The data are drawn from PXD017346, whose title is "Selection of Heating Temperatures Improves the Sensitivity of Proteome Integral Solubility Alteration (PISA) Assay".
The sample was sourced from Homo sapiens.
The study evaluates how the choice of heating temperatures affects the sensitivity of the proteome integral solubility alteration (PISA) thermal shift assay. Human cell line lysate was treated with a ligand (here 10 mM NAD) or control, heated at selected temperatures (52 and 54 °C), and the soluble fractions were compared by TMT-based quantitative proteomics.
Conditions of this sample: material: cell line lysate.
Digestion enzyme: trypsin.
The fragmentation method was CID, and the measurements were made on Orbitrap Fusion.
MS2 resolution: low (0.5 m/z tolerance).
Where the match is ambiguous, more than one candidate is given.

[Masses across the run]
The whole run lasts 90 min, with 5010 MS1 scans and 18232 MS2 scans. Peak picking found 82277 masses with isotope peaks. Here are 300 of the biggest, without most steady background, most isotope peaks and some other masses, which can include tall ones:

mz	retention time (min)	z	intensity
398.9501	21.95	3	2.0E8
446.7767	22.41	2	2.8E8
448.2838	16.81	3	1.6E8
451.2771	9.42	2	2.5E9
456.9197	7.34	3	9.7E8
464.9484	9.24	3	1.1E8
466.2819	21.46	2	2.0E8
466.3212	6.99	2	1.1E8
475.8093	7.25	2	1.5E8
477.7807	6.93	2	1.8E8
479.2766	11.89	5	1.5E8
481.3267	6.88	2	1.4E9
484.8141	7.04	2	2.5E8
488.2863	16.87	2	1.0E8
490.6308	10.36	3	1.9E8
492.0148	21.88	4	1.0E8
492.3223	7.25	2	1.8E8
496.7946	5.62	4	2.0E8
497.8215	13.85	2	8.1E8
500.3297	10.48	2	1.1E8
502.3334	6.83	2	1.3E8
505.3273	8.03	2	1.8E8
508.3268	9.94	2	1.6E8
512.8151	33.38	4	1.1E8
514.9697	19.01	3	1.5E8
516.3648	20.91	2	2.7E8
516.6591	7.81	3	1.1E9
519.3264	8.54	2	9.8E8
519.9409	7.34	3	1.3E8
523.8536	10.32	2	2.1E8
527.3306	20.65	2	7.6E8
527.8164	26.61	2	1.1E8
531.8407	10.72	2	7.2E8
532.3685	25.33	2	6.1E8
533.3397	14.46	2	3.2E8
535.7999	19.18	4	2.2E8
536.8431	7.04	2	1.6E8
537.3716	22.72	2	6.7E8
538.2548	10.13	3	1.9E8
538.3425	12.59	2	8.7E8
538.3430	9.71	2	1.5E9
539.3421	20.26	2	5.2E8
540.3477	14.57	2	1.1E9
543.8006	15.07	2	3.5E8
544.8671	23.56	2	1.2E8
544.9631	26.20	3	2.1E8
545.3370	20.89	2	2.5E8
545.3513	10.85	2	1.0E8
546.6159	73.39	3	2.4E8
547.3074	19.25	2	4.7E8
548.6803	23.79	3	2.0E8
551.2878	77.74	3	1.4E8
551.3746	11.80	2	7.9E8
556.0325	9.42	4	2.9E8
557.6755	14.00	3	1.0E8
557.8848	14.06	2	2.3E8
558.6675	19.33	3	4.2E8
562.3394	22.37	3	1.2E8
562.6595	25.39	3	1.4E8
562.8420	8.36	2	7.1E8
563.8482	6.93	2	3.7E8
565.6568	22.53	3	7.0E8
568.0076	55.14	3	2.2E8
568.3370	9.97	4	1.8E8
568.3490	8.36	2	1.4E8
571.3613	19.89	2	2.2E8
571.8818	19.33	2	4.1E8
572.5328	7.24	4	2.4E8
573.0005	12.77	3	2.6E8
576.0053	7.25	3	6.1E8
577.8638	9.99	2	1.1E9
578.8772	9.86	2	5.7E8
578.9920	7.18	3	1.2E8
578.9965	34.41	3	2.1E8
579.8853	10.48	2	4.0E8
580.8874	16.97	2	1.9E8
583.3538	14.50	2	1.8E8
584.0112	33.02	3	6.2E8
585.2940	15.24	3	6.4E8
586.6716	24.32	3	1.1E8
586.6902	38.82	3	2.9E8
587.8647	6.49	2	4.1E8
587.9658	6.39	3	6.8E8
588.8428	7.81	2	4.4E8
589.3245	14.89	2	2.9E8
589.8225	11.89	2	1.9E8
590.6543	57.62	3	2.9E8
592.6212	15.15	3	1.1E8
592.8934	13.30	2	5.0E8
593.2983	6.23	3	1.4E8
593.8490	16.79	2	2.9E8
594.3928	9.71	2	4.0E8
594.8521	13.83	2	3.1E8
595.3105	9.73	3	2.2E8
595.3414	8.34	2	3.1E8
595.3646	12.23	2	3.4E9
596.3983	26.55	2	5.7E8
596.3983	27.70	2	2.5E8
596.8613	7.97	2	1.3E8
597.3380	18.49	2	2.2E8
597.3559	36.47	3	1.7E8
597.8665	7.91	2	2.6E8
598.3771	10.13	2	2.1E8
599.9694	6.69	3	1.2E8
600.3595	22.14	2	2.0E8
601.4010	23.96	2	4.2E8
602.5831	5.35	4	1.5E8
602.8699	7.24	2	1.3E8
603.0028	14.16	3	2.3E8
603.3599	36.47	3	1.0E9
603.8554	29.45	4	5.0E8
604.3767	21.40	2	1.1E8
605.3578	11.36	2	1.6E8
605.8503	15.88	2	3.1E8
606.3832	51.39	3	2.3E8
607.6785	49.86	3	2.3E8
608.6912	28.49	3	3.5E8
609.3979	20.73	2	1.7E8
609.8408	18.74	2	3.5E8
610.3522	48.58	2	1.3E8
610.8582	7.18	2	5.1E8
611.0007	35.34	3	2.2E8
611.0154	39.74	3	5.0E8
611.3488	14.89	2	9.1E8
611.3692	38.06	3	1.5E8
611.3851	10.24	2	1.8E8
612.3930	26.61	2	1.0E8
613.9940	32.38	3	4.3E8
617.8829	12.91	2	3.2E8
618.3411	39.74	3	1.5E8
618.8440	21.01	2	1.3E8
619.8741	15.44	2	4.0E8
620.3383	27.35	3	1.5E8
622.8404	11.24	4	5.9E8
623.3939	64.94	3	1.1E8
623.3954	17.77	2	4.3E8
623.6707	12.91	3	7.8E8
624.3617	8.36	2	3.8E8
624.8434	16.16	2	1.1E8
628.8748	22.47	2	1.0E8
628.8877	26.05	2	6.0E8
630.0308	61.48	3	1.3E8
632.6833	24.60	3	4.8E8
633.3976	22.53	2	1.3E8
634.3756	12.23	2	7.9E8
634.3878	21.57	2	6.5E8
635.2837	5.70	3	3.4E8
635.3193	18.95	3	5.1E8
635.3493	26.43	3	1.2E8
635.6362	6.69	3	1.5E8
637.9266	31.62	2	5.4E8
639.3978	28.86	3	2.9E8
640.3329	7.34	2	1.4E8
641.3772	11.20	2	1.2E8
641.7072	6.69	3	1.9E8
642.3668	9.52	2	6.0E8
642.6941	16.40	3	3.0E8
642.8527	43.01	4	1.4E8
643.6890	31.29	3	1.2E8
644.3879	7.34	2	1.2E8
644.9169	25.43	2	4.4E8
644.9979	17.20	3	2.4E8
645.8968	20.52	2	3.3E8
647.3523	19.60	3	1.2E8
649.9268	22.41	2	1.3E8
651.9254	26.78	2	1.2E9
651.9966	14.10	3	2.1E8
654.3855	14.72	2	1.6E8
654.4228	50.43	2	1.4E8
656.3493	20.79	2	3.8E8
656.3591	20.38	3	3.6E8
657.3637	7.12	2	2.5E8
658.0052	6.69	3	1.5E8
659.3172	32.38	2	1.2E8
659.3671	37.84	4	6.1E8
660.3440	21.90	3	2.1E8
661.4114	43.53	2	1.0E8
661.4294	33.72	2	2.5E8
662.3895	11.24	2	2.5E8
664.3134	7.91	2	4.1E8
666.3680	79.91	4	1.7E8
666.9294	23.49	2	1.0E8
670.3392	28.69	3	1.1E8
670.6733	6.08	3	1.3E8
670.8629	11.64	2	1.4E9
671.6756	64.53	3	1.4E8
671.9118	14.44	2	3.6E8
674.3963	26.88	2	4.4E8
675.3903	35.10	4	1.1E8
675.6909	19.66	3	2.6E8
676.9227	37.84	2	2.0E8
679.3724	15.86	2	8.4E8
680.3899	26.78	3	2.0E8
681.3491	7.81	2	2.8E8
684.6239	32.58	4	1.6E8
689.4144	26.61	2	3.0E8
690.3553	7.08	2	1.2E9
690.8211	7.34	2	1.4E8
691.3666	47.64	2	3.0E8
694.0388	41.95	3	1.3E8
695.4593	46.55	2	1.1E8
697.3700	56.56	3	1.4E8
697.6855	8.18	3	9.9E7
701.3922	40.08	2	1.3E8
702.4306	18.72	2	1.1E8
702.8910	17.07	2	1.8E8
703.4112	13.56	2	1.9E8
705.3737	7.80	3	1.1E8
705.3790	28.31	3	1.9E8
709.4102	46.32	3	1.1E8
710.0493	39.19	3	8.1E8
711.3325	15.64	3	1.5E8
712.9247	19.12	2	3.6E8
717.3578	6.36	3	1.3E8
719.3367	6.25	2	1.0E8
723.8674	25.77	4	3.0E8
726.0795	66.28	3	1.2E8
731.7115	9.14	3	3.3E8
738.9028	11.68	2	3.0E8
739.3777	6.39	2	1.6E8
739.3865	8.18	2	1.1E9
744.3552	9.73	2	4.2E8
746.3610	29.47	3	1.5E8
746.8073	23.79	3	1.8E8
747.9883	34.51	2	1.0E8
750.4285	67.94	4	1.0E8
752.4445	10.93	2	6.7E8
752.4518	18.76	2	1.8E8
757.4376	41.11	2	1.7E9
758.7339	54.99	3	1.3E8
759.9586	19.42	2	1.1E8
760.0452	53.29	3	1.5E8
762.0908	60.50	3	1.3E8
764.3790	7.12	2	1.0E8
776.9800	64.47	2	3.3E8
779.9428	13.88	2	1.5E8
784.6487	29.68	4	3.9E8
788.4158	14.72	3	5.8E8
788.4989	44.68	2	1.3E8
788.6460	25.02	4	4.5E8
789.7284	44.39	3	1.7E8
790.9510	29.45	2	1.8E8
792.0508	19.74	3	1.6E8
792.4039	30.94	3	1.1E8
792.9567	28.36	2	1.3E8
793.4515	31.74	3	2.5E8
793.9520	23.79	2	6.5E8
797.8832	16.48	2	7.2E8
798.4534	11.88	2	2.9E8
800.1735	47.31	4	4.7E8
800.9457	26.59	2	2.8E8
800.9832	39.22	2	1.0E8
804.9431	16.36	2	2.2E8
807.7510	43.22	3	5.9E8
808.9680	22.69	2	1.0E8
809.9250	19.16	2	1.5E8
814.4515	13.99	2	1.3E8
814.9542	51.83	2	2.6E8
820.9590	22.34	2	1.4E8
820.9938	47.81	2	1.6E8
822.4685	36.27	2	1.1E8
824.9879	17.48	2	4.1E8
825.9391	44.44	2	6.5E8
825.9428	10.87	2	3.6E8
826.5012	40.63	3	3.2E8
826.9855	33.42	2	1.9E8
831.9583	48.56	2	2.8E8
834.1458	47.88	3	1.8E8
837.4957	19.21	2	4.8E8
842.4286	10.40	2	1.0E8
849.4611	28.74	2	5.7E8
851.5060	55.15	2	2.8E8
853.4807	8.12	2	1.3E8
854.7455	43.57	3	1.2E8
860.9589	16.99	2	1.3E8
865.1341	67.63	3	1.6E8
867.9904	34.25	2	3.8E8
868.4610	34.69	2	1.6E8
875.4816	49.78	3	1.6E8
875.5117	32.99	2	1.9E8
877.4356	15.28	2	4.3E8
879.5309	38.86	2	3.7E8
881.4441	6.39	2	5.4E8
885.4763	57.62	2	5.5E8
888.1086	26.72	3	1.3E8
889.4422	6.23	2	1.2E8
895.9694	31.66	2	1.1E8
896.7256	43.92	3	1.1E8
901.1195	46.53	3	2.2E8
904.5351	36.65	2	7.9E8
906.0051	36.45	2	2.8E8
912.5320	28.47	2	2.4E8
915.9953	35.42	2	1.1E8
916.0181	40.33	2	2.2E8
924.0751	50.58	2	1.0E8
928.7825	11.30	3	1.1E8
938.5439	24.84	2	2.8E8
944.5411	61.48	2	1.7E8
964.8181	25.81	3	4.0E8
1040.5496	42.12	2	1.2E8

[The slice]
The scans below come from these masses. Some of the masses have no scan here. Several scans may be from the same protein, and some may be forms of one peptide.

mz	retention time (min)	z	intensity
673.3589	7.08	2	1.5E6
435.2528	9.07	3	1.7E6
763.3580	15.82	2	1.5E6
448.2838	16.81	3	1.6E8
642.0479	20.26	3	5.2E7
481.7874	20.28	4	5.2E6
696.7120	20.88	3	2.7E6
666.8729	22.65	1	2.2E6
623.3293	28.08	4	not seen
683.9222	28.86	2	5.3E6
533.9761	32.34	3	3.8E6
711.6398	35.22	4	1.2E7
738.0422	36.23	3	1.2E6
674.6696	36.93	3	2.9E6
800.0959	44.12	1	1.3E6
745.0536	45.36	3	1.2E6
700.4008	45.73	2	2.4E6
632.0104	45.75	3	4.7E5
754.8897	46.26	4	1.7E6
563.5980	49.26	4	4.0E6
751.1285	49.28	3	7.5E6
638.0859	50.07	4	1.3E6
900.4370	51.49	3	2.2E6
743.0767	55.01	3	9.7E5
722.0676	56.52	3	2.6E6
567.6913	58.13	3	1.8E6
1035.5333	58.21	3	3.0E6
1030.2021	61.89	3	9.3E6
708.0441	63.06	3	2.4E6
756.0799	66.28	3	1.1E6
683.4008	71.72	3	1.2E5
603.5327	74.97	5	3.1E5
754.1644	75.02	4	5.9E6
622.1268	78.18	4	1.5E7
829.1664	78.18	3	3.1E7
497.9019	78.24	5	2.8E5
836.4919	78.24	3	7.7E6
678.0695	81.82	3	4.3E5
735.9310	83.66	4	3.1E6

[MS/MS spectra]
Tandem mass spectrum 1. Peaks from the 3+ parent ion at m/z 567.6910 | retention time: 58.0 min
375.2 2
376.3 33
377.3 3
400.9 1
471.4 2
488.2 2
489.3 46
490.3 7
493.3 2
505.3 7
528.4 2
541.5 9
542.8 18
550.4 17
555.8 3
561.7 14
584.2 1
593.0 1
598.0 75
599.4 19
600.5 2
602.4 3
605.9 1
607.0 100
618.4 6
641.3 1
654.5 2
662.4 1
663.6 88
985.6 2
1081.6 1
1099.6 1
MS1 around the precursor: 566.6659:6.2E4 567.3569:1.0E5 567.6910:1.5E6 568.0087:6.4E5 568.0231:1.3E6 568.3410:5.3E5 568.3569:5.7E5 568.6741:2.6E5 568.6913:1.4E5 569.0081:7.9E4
Matches:
1. (+229.16)-LFQPWPTLLK(+229.16) [leaning]
Fragment assignments: {"y1": 376.3, "y1 M+1": 377.3, "y2": 489.3, "b7-H2O^2": 541.5, "y7^2": 542.8, "b7^2": 550.4, "precursor-H2O^3": 561.7, "b8-H2O^2": 598.0, "y3": 602.4, "b8^2": 607.0, "b3": 618.4, "b9-H2O^2": 654.5, "b9^2": 663.6, "b7": 1099.6}

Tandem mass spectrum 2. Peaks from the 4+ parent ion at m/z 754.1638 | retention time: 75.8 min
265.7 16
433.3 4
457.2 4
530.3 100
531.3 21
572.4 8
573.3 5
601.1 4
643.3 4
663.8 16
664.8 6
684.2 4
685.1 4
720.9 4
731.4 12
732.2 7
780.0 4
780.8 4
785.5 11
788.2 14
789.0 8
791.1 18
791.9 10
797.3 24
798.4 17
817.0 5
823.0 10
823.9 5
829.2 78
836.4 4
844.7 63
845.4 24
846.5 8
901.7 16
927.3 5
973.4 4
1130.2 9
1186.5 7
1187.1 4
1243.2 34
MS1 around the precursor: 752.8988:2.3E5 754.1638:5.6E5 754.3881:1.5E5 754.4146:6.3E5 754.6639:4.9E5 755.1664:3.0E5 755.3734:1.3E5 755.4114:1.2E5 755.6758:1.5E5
Matches:
1. (+229.16)-FPVVAVMSTGNELLNPEDDLLPGK(+229.16) [fairly confident]
Fragment assignments: {"y3^2": 265.7, "y2": 433.3, "y3": 530.3, "y3 M+1": 531.3, "y4": 643.3, "y10^2": 663.8, "b12^2": 731.4, "b13^2": 788.2, "b14^2": 844.7, "b15^2": 901.7, "y15^2": 927.3, "b7": 973.4}

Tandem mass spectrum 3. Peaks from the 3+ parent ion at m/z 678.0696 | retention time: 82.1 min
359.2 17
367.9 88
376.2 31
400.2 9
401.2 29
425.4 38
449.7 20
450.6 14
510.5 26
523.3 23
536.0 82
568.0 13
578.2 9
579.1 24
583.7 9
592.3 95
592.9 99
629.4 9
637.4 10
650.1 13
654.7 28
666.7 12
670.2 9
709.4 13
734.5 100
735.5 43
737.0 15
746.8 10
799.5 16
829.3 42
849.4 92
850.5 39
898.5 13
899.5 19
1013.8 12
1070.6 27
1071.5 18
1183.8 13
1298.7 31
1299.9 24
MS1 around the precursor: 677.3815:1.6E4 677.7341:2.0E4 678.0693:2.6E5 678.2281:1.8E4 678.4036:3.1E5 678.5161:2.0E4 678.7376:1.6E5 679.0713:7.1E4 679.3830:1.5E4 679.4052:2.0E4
Matches:
1. (+229.16)-VLLMLVDGIDPNFK(+229.16) [confident]
Fragment assignments: {"y1-NH3": 359.2, "y4^2": 367.9, "y1": 376.2, "b5^2": 400.2, "y5^2": 425.4, "b6^2": 449.7, "y7^2": 510.5, "y2": 523.3, "b8^2": 536.0, "y8^2": 568.0, "b9^2": 592.3, "y3": 637.4, "b10^2": 650.1, "y4": 734.5, "y4 M+1": 735.5, "b5": 799.5, "b13^2": 829.3, "y5": 849.4, "y5 M+1": 850.5, "b6": 898.5, "b8": 1070.6, "b8 M+1": 1071.5, "b9": 1183.8, "b10": 1298.7, "b10 M+1": 1299.9}

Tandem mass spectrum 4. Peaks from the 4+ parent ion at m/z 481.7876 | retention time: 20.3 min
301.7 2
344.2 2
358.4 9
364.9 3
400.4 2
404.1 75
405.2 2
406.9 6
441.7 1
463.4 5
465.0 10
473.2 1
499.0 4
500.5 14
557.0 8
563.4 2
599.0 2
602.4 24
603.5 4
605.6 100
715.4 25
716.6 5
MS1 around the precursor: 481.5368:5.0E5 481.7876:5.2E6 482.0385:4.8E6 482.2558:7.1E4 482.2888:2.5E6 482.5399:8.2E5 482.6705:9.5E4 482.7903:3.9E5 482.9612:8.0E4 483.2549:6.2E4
Matches:
1. (+229.16)-EQDLPLAEAVRPK(+229.16) [confident]
Fragment assignments: {"b4^2 or y1-H2O": 358.4, "y4^2": 364.9, "y5^2": 400.4, "y9^3": 404.1, "b6^2": 463.4, "y6^2": 465.0, "b7^2": 499.0, "y7^2": 500.5, "y8^2": 557.0, "b9^2": 599.0, "b3": 602.4, "b3 M+1": 603.5, "y9^2": 605.6, "b4": 715.4}

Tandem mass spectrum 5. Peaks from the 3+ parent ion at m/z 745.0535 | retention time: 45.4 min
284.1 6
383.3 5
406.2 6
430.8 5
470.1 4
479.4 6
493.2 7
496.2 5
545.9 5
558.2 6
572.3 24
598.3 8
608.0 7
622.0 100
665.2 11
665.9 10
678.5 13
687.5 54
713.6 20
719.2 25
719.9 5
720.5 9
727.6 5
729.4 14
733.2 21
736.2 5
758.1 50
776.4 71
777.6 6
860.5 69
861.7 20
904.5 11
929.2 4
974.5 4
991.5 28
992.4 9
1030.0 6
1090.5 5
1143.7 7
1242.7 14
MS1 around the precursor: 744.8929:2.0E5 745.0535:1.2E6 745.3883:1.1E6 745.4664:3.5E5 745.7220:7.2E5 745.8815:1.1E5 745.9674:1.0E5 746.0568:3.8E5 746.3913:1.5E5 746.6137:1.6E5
Matches:
1. (+229.16)-LVAEAFPWVSQGPESSGSR [confident]
Fragment assignments: {"y4": 406.2, "b6^2": 430.8, "y5": 493.2, "y10^2": 496.2, "y11^2": 545.9, "b8^2": 572.3, "b9^2": 622.0, "b10^2": 665.2, "y13-H2O^2": 678.5, "y13^2": 687.5, "b5": 713.6, "y7": 719.2, "b11^2": 729.4, "b12^2": 758.1, "y8": 776.4, "y8 M+1": 777.6, "b6": 860.5, "b6 M+1": 861.7, "y9": 904.5, "y10-NH3": 974.5, "y10": 991.5, "y10 M+1": 992.4, "b18^2": 1030.0, "y11": 1090.5, "b8": 1143.7, "b9": 1242.7}

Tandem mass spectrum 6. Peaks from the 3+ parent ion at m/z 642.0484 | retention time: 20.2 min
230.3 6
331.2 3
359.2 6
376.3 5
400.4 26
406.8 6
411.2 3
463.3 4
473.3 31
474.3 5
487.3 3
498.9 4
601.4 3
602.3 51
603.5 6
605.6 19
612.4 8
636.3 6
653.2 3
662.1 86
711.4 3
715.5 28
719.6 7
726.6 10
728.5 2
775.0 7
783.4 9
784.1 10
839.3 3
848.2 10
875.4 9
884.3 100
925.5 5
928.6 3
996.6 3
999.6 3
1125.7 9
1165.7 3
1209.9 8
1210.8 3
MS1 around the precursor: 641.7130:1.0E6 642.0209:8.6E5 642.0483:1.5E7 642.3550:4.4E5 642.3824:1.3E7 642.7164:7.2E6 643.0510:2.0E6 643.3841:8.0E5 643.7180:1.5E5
The same neutral mass as scan 4, in a different charge state and at about the same time. The peaks in common include that scan's b3, b4, b6^2, b7^2, y5^2 and y9^2.
Matches:
1. (+229.16)-EQDLPLAEAVRPK(+229.16) [confident]
Fragment assignments: {"a1": 331.2, "y1": 376.3, "y5^2": 400.4, "b6^2": 463.3, "y2": 473.3, "y2 M+1": 474.3, "b2": 487.3, "b7^2": 498.9, "b3": 602.3, "b3 M+1": 603.5, "y9^2": 605.6, "y3-NH3": 612.4, "precursor-H2O^3": 636.3, "y10^2": 662.1, "b4": 715.5, "y11^2": 719.6, "b11^2": 726.6, "y4": 728.5, "y12^2": 783.4, "b6": 925.5, "y6": 928.6, "b7": 996.6, "y7": 999.6, "b8": 1125.7, "y9": 1209.9, "y9 M+1": 1210.8}

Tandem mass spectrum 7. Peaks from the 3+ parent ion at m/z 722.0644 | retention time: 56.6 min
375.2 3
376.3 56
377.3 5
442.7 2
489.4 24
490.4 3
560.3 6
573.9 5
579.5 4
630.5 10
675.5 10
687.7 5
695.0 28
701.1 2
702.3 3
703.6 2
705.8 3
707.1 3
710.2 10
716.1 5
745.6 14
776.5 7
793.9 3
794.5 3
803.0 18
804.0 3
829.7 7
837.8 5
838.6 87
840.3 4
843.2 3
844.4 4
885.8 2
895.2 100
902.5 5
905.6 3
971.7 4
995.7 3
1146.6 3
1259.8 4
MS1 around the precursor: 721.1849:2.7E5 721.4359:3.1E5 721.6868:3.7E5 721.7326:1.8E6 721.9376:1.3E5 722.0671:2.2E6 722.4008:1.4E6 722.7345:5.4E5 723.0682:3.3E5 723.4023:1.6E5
Matches:
1. (+229.16)-FPDLTVEDLETDALK(+229.16) [confident]
Fragment assignments: {"y1": 376.3, "b1": 377.3, "y2": 489.4, "y2 M+1": 490.4, "y3": 560.3, "b8^2": 573.9, "b9^2": 630.5, "y4": 675.5, "b10^2": 695.0, "b4": 702.3, "b11^2": 745.6, "y5": 776.5, "b12-H2O^2": 793.9, "b12^2": 803.0, "b13^2": 838.6, "b14^2": 895.2, "b6": 902.5, "y6": 905.6, "b8": 1146.6, "b9": 1259.8}

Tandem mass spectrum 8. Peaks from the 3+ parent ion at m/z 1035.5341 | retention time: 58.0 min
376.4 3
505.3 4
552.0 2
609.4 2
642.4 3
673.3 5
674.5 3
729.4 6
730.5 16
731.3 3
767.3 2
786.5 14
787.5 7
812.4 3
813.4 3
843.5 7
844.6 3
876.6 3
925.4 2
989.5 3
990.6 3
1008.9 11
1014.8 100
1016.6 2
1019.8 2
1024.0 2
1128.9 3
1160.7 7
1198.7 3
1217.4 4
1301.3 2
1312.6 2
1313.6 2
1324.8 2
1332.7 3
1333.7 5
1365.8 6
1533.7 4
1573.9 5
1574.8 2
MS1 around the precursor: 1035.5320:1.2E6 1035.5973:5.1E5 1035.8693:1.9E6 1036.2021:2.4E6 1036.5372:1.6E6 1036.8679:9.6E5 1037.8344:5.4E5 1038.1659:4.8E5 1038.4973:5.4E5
Matches:
1. (+229.16)-VESGALGPEENFLSLDDILM(+15.99)SHEK(+229.16) [confident]
Fragment assignments: {"y2": 505.3, "y7^2": 552.0, "y8^2": 609.4, "y3": 642.4, "y4": 729.4, "b12^2": 730.5, "b6": 786.5, "b6 M+1": 787.5, "b7": 843.5, "b7 M+1": 844.6, "y5": 876.6, "y6": 989.5, "b10": 1198.7, "b11": 1312.6, "b11 M+1": 1313.6, "y9": 1332.7}

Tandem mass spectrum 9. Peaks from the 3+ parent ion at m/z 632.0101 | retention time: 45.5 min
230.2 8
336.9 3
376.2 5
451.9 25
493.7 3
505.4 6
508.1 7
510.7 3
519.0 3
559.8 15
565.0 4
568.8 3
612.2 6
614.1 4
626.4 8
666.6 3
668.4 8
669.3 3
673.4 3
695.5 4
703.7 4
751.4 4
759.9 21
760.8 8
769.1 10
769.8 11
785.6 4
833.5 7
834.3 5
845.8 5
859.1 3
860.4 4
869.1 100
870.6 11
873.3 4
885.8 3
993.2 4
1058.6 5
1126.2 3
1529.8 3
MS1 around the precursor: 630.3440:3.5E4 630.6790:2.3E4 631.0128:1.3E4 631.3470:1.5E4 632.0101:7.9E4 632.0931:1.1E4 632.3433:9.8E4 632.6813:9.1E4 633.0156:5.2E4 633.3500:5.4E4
Matches:
1. (+229.16)-FQIMNEIVYEK(+229.16) plus a sodium ion in place of a proton (+21.982 Da), site not determined [doubtful]
Fragment assignments: {"y1": 376.2, "b8^2": 614.1, "precursor-H2O^3": 626.4, "y3": 668.4, "y3 M+1": 669.3}

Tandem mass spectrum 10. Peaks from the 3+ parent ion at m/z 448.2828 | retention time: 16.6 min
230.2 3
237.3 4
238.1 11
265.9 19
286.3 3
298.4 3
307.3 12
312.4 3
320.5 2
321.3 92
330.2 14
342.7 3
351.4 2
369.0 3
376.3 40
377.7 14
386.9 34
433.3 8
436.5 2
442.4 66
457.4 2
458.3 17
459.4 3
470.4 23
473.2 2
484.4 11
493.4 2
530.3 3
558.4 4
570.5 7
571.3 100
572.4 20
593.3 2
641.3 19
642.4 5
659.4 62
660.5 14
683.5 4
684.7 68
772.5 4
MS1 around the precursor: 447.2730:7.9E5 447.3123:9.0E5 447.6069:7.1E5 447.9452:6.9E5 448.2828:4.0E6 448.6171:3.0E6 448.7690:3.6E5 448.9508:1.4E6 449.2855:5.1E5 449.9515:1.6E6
Matches:
1. (+229.16)-IDLLPEGK(+229.16) [leaning]
Fragment assignments: {"y4-H2O^2": 321.3, "y4^2": 330.2, "b4^2": 342.7, "y1": 376.3, "y5-H2O^2": 377.7, "y5^2": 386.9, "y2": 433.3, "precursor-H2O^3": 442.4, "b2": 458.3, "b2 M+1": 459.4, "b7^2": 484.4, "b3": 571.3, "b3 M+1": 572.4, "y4-H2O": 641.3, "y4": 659.4, "y4 M+1": 660.5, "y5": 772.5}

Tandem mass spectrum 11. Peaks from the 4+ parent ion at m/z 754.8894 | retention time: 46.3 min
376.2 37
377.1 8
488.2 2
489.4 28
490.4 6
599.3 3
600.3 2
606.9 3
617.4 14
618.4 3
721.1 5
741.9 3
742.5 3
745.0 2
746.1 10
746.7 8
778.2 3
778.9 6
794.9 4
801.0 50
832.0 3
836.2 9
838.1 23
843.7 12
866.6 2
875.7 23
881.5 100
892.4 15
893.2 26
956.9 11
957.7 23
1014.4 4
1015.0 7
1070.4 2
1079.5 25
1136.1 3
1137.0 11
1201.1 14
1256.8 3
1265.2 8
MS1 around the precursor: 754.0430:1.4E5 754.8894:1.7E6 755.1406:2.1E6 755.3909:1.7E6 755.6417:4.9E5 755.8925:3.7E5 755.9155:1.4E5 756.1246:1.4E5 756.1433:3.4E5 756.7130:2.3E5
Matches:
1. (+229.16)-EEIDLLNRDLDDIEDENEQLK(+229.16) [confident]
Fragment assignments: {"y1": 376.2, "y1 M+1": 377.1, "b2": 488.2, "y2": 489.4, "y2 M+1": 490.4, "y3-H2O": 599.3, "b8^2": 606.9, "y3": 617.4, "y3 M+1": 618.4, "b10^2": 721.1, "b12^2": 836.2, "b13^2": 892.4, "b14^2": 956.9, "b15^2": 1014.4, "b16^2": 1079.5, "b17^2": 1136.1}

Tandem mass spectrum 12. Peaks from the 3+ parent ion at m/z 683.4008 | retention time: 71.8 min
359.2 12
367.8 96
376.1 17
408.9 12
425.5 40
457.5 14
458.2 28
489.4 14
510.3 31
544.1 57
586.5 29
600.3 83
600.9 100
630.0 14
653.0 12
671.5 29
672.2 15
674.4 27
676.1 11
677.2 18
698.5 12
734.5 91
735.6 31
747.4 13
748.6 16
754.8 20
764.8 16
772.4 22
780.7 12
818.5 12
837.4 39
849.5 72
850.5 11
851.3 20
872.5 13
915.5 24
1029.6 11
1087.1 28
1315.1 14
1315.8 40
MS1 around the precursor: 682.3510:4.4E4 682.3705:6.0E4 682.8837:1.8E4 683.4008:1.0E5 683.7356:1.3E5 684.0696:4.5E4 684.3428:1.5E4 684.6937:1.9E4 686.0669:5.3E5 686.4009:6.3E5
Compared with scan 3, this peptide measures about 15.99 Da heavier. The peaks in common include that scan's y1, y4, y4^2, y5, y5^2 and y7^2. Shifted by that mass, divided by the ion's charge: scan 3's b8^2 to 544.1, b9^2 to 600.3, b13^2 to 837.4.
Matches:
1. (+229.16)-VLLM(+15.99)LVDGIDPNFK(+229.16) [fairly confident]
Fragment assignments: {"y1-NH3": 359.2, "y4^2": 367.8, "y1": 376.1, "y5^2": 425.5, "y7^2": 510.3, "b8^2": 544.1, "b9^2": 600.3, "y4": 734.5, "y4 M+1": 735.6, "y11^2": 747.4, "b13^2": 837.4, "y5": 849.5, "y5 M+1": 850.5, "b7": 1029.6}

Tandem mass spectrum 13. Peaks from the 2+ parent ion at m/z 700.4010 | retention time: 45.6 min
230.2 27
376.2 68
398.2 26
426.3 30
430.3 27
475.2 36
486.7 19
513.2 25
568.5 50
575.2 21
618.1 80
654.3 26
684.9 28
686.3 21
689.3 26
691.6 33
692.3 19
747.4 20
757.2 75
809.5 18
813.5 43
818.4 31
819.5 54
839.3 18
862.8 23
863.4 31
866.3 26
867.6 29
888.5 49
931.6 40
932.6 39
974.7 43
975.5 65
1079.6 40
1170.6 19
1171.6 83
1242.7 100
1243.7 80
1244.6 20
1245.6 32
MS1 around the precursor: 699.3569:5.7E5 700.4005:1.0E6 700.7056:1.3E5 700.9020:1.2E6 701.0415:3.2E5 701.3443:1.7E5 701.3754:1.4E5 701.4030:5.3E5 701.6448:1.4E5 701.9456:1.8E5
Matches:
1. (+229.16)-PVSAYALFFR [leaning]
Fragment assignments: {"a2": 398.2, "b2": 426.3, "b3": 513.2, "precursor-H2O^2": 691.6, "precursor-NH3^2": 692.3, "b5": 747.4, "b6": 818.4, "b7": 931.6, "y8": 974.7}

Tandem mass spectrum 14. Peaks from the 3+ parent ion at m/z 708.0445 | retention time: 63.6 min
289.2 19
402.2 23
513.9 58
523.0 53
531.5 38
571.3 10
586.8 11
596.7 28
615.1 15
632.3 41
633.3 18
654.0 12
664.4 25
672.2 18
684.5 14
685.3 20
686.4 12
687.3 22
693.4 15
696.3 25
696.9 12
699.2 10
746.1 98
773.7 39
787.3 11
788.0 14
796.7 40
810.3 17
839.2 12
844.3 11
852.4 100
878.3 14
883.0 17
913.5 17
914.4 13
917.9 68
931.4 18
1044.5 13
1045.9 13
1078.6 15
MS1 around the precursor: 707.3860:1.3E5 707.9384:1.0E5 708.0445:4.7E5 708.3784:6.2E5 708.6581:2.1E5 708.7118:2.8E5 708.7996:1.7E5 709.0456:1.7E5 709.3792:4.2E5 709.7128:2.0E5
Matches:
1. (+229.16)-NVQIC(+57.02)SIFDIATELNR [confident]
Fragment assignments: {"y2": 289.2, "y3": 402.2, "b7^2": 523.0, "b3": 571.3, "y10^2 or b8^2": 596.7, "y5": 632.3, "y5 M+1": 633.3, "b9^2": 654.0, "b4": 684.5, "y6-H2O": 685.3, "b11^2": 746.1, "b12^2": 796.7, "b5": 844.3, "b6-H2O or y8-H2O": 913.5, "b14^2": 917.9, "y8 or b6": 931.4, "b7": 1044.5, "y9": 1078.6}

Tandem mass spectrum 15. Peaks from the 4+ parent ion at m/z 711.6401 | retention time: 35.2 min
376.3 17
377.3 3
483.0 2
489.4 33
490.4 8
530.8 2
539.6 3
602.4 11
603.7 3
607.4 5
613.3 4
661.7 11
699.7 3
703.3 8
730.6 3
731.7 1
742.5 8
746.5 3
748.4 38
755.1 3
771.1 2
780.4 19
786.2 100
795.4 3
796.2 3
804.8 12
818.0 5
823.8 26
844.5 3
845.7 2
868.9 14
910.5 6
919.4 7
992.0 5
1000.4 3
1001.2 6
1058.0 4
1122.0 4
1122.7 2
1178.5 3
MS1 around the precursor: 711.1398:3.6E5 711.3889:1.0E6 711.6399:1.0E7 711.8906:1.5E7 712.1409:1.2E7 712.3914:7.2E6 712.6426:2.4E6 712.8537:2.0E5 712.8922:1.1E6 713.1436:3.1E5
Matches:
1. (+229.16)-IASHYYITNDTVQTYNQLLK(+229.16) [confident]
Fragment assignments: {"y1": 376.3, "y1 M+1": 377.3, "y2": 489.4, "y2 M+1": 490.4, "y3": 602.4, "y4": 730.6, "y4 M+1": 731.7, "b11^2": 755.1, "b12-H2O^2": 795.4, "b12^2": 804.8, "y5": 844.5, "b13^2": 868.9}

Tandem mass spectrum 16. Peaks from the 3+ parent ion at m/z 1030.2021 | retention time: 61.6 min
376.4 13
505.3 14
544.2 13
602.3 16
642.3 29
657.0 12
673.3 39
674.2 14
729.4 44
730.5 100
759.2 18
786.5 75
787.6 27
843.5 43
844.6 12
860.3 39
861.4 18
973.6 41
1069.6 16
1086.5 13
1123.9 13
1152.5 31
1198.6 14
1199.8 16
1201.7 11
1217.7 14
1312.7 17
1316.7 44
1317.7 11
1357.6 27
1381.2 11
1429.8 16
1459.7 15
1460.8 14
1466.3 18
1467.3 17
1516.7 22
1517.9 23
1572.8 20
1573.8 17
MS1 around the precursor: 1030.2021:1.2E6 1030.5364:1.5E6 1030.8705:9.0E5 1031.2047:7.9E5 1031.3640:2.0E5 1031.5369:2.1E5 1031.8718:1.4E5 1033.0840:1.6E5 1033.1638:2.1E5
Against scan 8, this peptide measures about 16.00 Da lighter. The peaks in common include scan 8's b6, b7, b10, b11, b12^2, y2, y3 and y4. Moved by the same mass: scan 8's y5 to 860.3, y6 to 973.6, y9 to 1316.7.
Matches:
1. (+229.16)-VESGALGPEENFLSLDDILMSHEK(+229.16) [confident]
Fragment assignments: {"y1": 376.4, "y2": 505.3, "y12^3 or y7^2": 544.2, "b4": 602.3, "y3": 642.3, "b11^2": 657.0, "b5": 673.3, "b5 M+1": 674.2, "y4": 729.4, "b12^2": 730.5, "b6": 786.5, "b6 M+1": 787.6, "b7": 843.5, "b7 M+1": 844.6, "y5": 860.3, "y5 M+1": 861.4, "y6": 973.6, "b9": 1069.6, "y7": 1086.5, "y17^2": 1123.9, "y18^2": 1152.5, "b10": 1198.6, "y8": 1201.7, "b11": 1312.7, "y9": 1316.7, "y9 M+1": 1317.7, "b23^2": 1357.6, "y23^2": 1381.2, "y10": 1429.8, "b12": 1459.7, "b12 M+1": 1460.8, "y11": 1516.7, "y11 M+1": 1517.9, "b13": 1572.8, "b13 M+1": 1573.8}

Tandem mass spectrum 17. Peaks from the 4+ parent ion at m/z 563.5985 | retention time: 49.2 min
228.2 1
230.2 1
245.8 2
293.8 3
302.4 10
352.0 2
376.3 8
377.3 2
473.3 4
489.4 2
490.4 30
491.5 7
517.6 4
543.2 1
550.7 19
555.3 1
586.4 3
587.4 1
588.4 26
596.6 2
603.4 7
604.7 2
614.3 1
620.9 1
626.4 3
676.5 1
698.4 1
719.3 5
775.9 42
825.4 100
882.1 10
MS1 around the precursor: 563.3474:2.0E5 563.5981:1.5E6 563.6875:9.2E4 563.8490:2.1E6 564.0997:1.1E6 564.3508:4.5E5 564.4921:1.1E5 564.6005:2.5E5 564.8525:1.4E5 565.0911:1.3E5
Matches:
1. (+229.16)-QAWLENIRPVLVINK(+229.16) [confident]
Fragment assignments: {"y2^2": 245.8, "y3^2": 302.4, "y1": 376.3, "y1 M+1": 377.3, "y2-NH3": 473.3, "y2": 490.4, "y2 M+1": 491.5, "y3-NH3": 586.4, "y3": 603.4, "b10^2": 719.3, "b11^2": 775.9, "b12^2": 825.4}

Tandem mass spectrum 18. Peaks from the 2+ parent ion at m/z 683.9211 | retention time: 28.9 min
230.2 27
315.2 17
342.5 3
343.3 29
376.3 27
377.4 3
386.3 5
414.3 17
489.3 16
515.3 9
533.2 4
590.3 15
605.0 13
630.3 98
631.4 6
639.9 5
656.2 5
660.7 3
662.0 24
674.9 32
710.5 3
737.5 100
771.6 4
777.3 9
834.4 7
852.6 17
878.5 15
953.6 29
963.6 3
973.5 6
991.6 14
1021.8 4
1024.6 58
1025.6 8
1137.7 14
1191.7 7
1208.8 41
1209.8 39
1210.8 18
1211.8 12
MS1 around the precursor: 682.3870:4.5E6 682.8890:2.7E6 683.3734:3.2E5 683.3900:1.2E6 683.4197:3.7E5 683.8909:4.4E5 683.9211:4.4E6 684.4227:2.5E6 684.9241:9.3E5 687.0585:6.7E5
Matches:
1. (+229.16)-IATDFTLK(+229.16) [confident]
Fragment assignments: {"a1": 315.2, "b1": 343.3, "y1": 376.3, "y1 M+1": 377.4, "a2": 386.3, "b2": 414.3, "y2": 489.3, "b3": 515.3, "y3": 590.3, "b4": 630.3, "b4 M+1": 631.4, "precursor-H2O^2": 674.9, "y4": 737.5, "y5-H2O": 834.4, "y5": 852.6, "b6": 878.5, "y6": 953.6, "a7": 963.6, "b7-H2O": 973.5, "b7": 991.6, "y7": 1024.6, "y7 M+1": 1025.6}

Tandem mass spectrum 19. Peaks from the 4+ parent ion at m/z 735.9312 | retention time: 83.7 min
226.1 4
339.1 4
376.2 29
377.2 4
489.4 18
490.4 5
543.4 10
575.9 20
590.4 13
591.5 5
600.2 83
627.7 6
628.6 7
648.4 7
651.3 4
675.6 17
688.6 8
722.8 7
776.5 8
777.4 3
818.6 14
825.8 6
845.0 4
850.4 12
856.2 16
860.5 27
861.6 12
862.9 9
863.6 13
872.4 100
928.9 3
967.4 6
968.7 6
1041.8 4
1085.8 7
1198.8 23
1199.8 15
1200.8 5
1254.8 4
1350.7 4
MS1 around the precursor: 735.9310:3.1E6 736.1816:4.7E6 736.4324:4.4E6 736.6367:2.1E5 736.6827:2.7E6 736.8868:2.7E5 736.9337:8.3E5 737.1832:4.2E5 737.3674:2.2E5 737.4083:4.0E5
Matches:
1. (+229.16)-GLFISLPQLPPSAVPAEFAWTIK(+229.16) [fairly confident]
Fragment assignments: {"y1": 376.2, "y1 M+1": 377.2, "y2": 489.4, "y2 M+1": 490.4, "b8^2": 543.4, "y3": 590.4, "y3 M+1": 591.5, "b9^2": 600.2, "b10^2": 648.4, "y4": 776.5, "y4 M+1": 777.4, "b6": 860.5, "b6 M+1": 861.6, "y14^2": 872.4, "b8": 1085.8, "b9": 1198.8, "b9 M+1": 1199.8}

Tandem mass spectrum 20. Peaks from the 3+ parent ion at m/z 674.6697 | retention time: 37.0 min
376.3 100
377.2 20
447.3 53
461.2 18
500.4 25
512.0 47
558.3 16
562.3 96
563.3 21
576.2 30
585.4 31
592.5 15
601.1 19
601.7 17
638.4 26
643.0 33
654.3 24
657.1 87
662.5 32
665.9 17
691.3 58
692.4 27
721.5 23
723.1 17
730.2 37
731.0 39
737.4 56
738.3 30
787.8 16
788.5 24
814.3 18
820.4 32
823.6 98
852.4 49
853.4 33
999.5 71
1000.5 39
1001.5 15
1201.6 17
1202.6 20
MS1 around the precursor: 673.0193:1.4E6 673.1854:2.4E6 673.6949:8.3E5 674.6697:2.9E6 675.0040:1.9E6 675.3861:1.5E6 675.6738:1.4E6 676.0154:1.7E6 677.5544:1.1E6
Matches:
1. (+229.16)-AQAVSEEEEEEEGK(+229.16) [fairly confident]
Fragment assignments: {"y1": 376.3, "y1 M+1": 377.2, "b3": 500.4, "y3": 562.3, "y3 M+1": 563.3, "b9^2": 601.7, "y4": 691.3, "y4 M+1": 692.4, "b11^2": 731.0, "y12-H2O^2": 788.5, "y5": 820.4, "b13^2": 823.6, "b9": 1202.6}

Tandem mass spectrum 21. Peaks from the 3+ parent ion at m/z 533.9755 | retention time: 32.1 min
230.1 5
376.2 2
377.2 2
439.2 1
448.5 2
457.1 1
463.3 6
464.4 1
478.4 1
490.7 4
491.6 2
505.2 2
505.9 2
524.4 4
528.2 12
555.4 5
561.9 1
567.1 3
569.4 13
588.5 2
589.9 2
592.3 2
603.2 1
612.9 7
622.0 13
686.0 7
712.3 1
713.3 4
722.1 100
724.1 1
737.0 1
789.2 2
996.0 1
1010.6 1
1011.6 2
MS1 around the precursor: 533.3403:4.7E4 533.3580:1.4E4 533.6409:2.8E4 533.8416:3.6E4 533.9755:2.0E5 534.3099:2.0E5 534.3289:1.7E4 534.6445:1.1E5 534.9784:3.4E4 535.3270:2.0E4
Matches:
1. (+229.16)-FNVPVSLESK(+229.16) + a sodium ion in place of a proton (+21.982 Da) (site open) [tentative]
Fragment assignments: {"precursor-H2O^3": 528.2, "y8^2": 555.4, "b8^2": 569.4}

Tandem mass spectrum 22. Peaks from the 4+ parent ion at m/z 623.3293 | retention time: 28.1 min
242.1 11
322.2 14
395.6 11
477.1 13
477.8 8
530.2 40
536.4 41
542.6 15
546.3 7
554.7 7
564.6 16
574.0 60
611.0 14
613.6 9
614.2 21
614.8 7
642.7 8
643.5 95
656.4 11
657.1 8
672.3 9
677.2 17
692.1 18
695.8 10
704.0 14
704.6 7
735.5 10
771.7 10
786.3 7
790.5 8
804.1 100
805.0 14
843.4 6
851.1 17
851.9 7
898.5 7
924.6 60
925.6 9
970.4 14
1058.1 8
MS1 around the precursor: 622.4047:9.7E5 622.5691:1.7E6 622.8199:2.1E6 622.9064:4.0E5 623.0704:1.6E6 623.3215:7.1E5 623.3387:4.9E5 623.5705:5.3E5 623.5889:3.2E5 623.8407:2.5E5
Matches:
1. (+229.16)-TTSSAIYMNLASHIQPGTVNR [fairly confident]
Fragment assignments: {"y5": 546.3, "y6": 643.5, "b10^2": 656.4, "b11^2": 692.1, "y13^2": 704.0, "b12^2": 735.5, "y7": 771.7, "b6": 790.5, "b13^2": 804.1, "y15^2": 851.1, "y16-H2O^2": 898.5, "b15^2": 924.6}

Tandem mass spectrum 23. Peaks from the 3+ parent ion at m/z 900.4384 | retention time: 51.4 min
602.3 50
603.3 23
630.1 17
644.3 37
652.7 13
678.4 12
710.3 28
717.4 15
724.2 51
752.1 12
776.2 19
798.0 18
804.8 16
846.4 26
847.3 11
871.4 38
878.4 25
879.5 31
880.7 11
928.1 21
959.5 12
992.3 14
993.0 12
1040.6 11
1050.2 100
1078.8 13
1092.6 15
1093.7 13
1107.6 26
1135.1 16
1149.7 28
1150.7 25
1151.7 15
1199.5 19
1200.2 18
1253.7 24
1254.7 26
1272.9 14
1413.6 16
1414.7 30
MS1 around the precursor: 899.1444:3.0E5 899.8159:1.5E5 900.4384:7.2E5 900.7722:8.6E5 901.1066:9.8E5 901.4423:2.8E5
Matches:
1. (+229.16)-DTIGFDTLGHC(+57.02)FFLEDGIEQR [confident]
Fragment assignments: {"y5": 602.3, "y5 M+1": 603.3, "b10^2": 644.3, "y6": 717.4, "b11^2": 724.2, "y19^3": 752.1, "y12^2": 776.2, "y13^2": 804.8, "y7": 846.4, "y7 M+1": 847.3, "b13^2": 871.4, "b6": 878.4, "y8": 959.5, "b15^2": 992.3, "b16-H2O^2": 1040.6, "b8": 1092.6, "b8 M+1": 1093.7, "b9": 1149.7, "b9 M+1": 1150.7, "b19^2": 1199.5, "y10": 1253.7, "y11": 1413.6}

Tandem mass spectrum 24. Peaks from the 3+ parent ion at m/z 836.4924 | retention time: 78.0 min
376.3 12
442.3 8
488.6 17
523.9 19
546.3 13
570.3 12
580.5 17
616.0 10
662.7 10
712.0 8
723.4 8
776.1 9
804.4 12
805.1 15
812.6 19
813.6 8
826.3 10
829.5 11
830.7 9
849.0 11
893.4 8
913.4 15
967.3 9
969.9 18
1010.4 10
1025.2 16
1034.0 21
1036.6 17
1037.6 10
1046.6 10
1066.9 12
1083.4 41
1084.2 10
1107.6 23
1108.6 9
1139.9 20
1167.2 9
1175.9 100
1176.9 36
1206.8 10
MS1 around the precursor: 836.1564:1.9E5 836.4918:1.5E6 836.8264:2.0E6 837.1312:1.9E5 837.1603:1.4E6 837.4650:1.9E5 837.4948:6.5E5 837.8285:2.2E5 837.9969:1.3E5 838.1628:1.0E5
Matches: no reliable match

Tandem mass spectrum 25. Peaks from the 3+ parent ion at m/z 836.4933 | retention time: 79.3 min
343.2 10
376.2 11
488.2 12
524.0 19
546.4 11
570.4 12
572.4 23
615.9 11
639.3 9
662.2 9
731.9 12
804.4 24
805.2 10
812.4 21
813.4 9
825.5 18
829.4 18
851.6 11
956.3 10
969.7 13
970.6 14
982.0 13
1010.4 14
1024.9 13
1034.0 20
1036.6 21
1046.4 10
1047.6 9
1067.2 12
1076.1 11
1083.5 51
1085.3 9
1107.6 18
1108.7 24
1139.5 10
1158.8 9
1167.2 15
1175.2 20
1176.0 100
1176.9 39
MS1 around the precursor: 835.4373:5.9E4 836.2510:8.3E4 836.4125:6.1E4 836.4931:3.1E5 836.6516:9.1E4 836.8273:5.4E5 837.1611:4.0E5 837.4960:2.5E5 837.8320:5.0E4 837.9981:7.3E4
Matches: unidentified

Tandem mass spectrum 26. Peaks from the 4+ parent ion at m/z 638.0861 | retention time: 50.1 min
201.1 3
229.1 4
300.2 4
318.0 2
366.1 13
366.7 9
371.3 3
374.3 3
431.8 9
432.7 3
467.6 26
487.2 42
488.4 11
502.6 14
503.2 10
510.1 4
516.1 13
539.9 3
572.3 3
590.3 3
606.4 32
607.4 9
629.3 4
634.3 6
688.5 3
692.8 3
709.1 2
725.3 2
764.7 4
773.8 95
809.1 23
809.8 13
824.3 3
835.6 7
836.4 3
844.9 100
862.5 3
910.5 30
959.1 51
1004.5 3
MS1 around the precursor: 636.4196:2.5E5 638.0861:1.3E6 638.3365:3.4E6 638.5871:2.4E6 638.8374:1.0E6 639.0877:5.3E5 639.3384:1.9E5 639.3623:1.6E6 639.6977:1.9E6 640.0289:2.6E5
Matches:
1. (+229.16)-GSLFPMAAPVLVIEADHHMER [confident]
Fragment assignments: {"b5^2": 366.1, "b2": 374.3, "b6^2": 431.8, "b3": 487.2, "b3 M+1": 488.4, "y13^3": 516.1, "y4": 572.3, "b4": 634.3, "y18^3": 688.5, "y5": 709.1, "y13^2": 773.8, "y14^2": 809.1, "y6": 824.3, "y15^2": 844.9, "b6": 862.5, "b8": 1004.5}

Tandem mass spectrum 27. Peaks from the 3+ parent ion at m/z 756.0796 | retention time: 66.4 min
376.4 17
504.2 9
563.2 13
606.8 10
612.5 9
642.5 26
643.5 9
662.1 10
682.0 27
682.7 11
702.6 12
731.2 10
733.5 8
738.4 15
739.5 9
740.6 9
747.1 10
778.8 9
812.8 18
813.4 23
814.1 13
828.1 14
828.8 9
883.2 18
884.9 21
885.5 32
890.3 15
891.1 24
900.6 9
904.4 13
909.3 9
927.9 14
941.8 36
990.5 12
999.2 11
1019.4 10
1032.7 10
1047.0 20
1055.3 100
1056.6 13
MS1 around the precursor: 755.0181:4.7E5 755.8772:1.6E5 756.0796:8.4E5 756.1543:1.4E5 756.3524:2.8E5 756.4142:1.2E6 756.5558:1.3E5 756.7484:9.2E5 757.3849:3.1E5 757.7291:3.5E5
Matches:
1. (+229.16)-GLIEIISNAAEYENIPIR with a sodium ion in place of a proton (+21.982 Da); the site is not settled [tentative]
Fragment assignments: {"y5": 612.5, "b4": 642.5, "b4 M+1": 643.5, "b11^2": 682.0, "y14^2": 813.4, "b13^2": 828.1, "b14^2": 884.9, "y7": 904.4, "b15^2": 941.8, "y8": 1055.3}

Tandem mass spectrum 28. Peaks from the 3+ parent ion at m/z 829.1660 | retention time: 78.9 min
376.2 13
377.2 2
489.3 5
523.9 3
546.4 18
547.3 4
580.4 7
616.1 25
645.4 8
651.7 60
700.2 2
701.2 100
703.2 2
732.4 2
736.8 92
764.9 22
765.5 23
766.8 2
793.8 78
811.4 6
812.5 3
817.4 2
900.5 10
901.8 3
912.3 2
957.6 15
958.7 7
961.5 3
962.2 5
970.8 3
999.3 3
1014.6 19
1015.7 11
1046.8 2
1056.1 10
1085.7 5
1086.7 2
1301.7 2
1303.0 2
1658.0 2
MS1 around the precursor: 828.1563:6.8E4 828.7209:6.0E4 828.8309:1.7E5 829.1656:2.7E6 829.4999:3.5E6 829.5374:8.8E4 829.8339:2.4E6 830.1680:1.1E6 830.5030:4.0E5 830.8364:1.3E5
Matches:
1. (+229.16)-LVQIEYALAAVAGGAPSVGIK(+229.16) [confident]
Fragment assignments: {"y1": 376.2, "y1 M+1": 377.2, "y2": 489.3, "b7^2": 523.9, "y3": 546.4, "y3 M+1": 547.3, "b8^2": 580.4, "b9^2": 616.1, "y4": 645.4, "b10^2": 651.7, "b11^2": 701.2, "y5": 732.4, "b12^2": 736.8, "b13^2": 764.9, "b14^2": 793.8, "y6-H2O": 811.4, "y7": 900.5, "y17^2": 901.8, "y8": 957.6, "b18-H2O^2": 961.5, "b18^2": 970.8, "b19^2": 999.3, "y9": 1014.6, "y9 M+1": 1015.7, "b20^2": 1056.1, "y10": 1085.7, "y10 M+1": 1086.7, "b10": 1301.7}

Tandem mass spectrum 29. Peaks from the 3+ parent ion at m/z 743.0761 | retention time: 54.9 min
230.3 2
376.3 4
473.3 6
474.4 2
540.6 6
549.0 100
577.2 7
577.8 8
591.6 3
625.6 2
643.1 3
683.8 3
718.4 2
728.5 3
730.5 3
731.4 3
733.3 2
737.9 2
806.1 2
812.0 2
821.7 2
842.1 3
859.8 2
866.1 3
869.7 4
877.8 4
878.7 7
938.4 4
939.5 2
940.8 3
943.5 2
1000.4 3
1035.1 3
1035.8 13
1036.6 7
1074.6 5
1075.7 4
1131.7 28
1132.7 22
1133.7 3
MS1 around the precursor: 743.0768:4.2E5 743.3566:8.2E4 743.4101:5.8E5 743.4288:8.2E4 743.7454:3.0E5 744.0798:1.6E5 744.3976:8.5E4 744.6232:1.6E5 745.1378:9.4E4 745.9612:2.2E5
Matches:
1. (+229.16)-IEGNLIFDPNNYLPK(+229.16) + a sodium ion in place of a proton (+21.982 Da) (site open) [tentative]
Fragment assignments: {"y1": 376.3, "y2": 473.3, "y2 M+1": 474.4, "y13^2": 878.7, "y7": 1074.6, "y7 M+1": 1075.7}

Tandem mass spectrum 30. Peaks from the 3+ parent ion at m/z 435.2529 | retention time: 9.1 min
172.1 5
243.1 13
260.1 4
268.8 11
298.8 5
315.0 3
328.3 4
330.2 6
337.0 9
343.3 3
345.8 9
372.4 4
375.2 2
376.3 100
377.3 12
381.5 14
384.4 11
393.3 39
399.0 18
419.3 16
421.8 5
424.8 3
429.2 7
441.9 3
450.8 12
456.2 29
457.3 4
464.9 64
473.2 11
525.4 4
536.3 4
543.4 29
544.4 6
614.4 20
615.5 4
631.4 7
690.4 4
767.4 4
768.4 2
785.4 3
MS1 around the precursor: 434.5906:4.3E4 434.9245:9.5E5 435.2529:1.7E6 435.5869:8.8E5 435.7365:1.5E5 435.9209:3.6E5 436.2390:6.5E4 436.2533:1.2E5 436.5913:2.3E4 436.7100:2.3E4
Matches:
1. (+229.16)-AQPSMSPK(+229.16) [fairly confident]
Fragment assignments: {"y1": 376.3, "y1 M+1": 377.3, "b7^2": 464.9, "y2": 473.2, "y3-NH3": 543.4, "y3-NH3 M+1": 544.4}

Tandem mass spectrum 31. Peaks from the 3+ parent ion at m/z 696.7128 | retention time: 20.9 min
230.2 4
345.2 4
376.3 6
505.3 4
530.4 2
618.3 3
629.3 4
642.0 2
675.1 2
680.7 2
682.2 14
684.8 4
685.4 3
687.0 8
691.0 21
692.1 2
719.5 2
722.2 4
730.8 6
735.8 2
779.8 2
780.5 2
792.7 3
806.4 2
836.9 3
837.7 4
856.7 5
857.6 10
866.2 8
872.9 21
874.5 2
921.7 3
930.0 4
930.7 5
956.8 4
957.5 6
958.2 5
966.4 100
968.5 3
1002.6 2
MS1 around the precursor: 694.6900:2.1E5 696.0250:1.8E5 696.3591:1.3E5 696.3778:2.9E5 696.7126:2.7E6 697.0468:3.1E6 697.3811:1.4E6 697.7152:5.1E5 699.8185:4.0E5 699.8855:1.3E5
Matches: unknown

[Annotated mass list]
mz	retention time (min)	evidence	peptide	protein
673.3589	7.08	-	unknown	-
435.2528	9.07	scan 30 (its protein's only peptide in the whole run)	(+229.16)-AQPSMSPK(+229.16)	ZNF622 (rests on one peptide)
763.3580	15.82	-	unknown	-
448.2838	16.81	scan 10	(+229.16)-IDLLPEGK(+229.16) (uncertain)	-
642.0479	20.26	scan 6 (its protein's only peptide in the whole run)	(+229.16)-EQDLPLAEAVRPK(+229.16)	SYAP1 (rests on one peptide)
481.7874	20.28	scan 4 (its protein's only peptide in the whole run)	(+229.16)-EQDLPLAEAVRPK(+229.16)	SYAP1 (rests on one peptide)
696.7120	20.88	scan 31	unknown	-
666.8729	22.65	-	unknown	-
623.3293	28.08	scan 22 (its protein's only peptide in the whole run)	(+229.16)-TTSSAIYMNLASHIQPGTVNR	GATAD2B (rests on one peptide)
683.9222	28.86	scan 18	(+229.16)-IATDFTLK(+229.16)	NRDC
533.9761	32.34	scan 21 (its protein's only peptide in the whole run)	(+229.16)-FNVPVSLESK(+229.16), carrying a sodium ion in place of a proton (+21.982 Da) at an undetermined site (only a guess)	SARNP, if the peptide is right (rests on one peptide)
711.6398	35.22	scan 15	(+229.16)-IASHYYITNDTVQTYNQLLK(+229.16)	SNRNP200
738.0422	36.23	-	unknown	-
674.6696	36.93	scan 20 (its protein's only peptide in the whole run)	(+229.16)-AQAVSEEEEEEEGK(+229.16)	DDX24 (rests on one peptide)
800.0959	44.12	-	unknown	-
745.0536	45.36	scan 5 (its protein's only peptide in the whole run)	(+229.16)-LVAEAFPWVSQGPESSGSR	MOCOS (rests on one peptide)
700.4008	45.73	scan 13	(+229.16)-PVSAYALFFR (uncertain)	TOX4 (or a close relative), if the peptide is right
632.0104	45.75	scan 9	(+229.16)-FQIMNEIVYEK(+229.16) plus a sodium ion in place of a proton (+21.982 Da), site not determined (only a guess)	SNRNP200, if the peptide is right
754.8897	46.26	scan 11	(+229.16)-EEIDLLNRDLDDIEDENEQLK(+229.16)	PAWR
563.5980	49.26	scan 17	(+229.16)-QAWLENIRPVLVINK(+229.16)	EFL1
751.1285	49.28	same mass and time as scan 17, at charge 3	(+229.16)-QAWLENIRPVLVINK(+229.16)	EFL1
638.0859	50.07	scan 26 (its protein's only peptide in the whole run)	(+229.16)-GSLFPMAAPVLVIEADHHMER	TK2 (rests on one peptide)
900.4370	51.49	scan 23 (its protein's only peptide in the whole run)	(+229.16)-DTIGFDTLGHC(+57.02)FFLEDGIEQR	CEMIP2 (rests on one peptide)
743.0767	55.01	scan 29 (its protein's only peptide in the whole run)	(+229.16)-IEGNLIFDPNNYLPK(+229.16) plus a sodium ion in place of a proton (+21.982 Da), site not determined (only a guess)	APOB, if the peptide is right (rests on one peptide)
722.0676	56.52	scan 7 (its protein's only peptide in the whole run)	(+229.16)-FPDLTVEDLETDALK(+229.16)	SSH2 (rests on one peptide)
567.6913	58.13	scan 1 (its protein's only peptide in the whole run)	(+229.16)-LFQPWPTLLK(+229.16) (uncertain)	CBLC, if the peptide is right (rests on one peptide)
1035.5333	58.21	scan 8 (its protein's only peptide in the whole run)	(+229.16)-VESGALGPEENFLSLDDILM(+15.99)SHEK(+229.16)	GINS3 (rests on one peptide)
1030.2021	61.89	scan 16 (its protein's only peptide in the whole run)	(+229.16)-VESGALGPEENFLSLDDILMSHEK(+229.16)	GINS3 (rests on one peptide)
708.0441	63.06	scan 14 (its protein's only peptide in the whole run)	(+229.16)-NVQIC(+57.02)SIFDIATELNR	DBT (rests on one peptide)
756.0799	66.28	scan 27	(+229.16)-GLIEIISNAAEYENIPIR, carrying a sodium ion in place of a proton (+21.982 Da) at an undetermined site (only a guess)	SNRNP200, if the peptide is right
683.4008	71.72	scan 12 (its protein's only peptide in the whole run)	(+229.16)-VLLM(+15.99)LVDGIDPNFK(+229.16)	EHMT1 (rests on one peptide)
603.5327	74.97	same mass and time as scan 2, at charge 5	(+229.16)-FPVVAVMSTGNELLNPEDDLLPGK(+229.16)	GPHN
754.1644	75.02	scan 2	(+229.16)-FPVVAVMSTGNELLNPEDDLLPGK(+229.16)	GPHN
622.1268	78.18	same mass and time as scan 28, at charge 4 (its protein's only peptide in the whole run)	(+229.16)-LVQIEYALAAVAGGAPSVGIK(+229.16)	PSMA2 (rests on one peptide)
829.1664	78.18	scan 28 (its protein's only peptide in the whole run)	(+229.16)-LVQIEYALAAVAGGAPSVGIK(+229.16)	PSMA2 (rests on one peptide)
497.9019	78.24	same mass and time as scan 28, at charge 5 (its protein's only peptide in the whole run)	(+229.16)-LVQIEYALAAVAGGAPSVGIK(+229.16)	PSMA2 (rests on one peptide)
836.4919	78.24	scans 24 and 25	unknown	-
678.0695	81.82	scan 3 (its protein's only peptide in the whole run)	(+229.16)-VLLMLVDGIDPNFK(+229.16)	EHMT1 (rests on one peptide)
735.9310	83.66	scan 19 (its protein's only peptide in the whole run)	(+229.16)-GLFISLPQLPPSAVPAEFAWTIK(+229.16)	FUCA1 (rests on one peptide)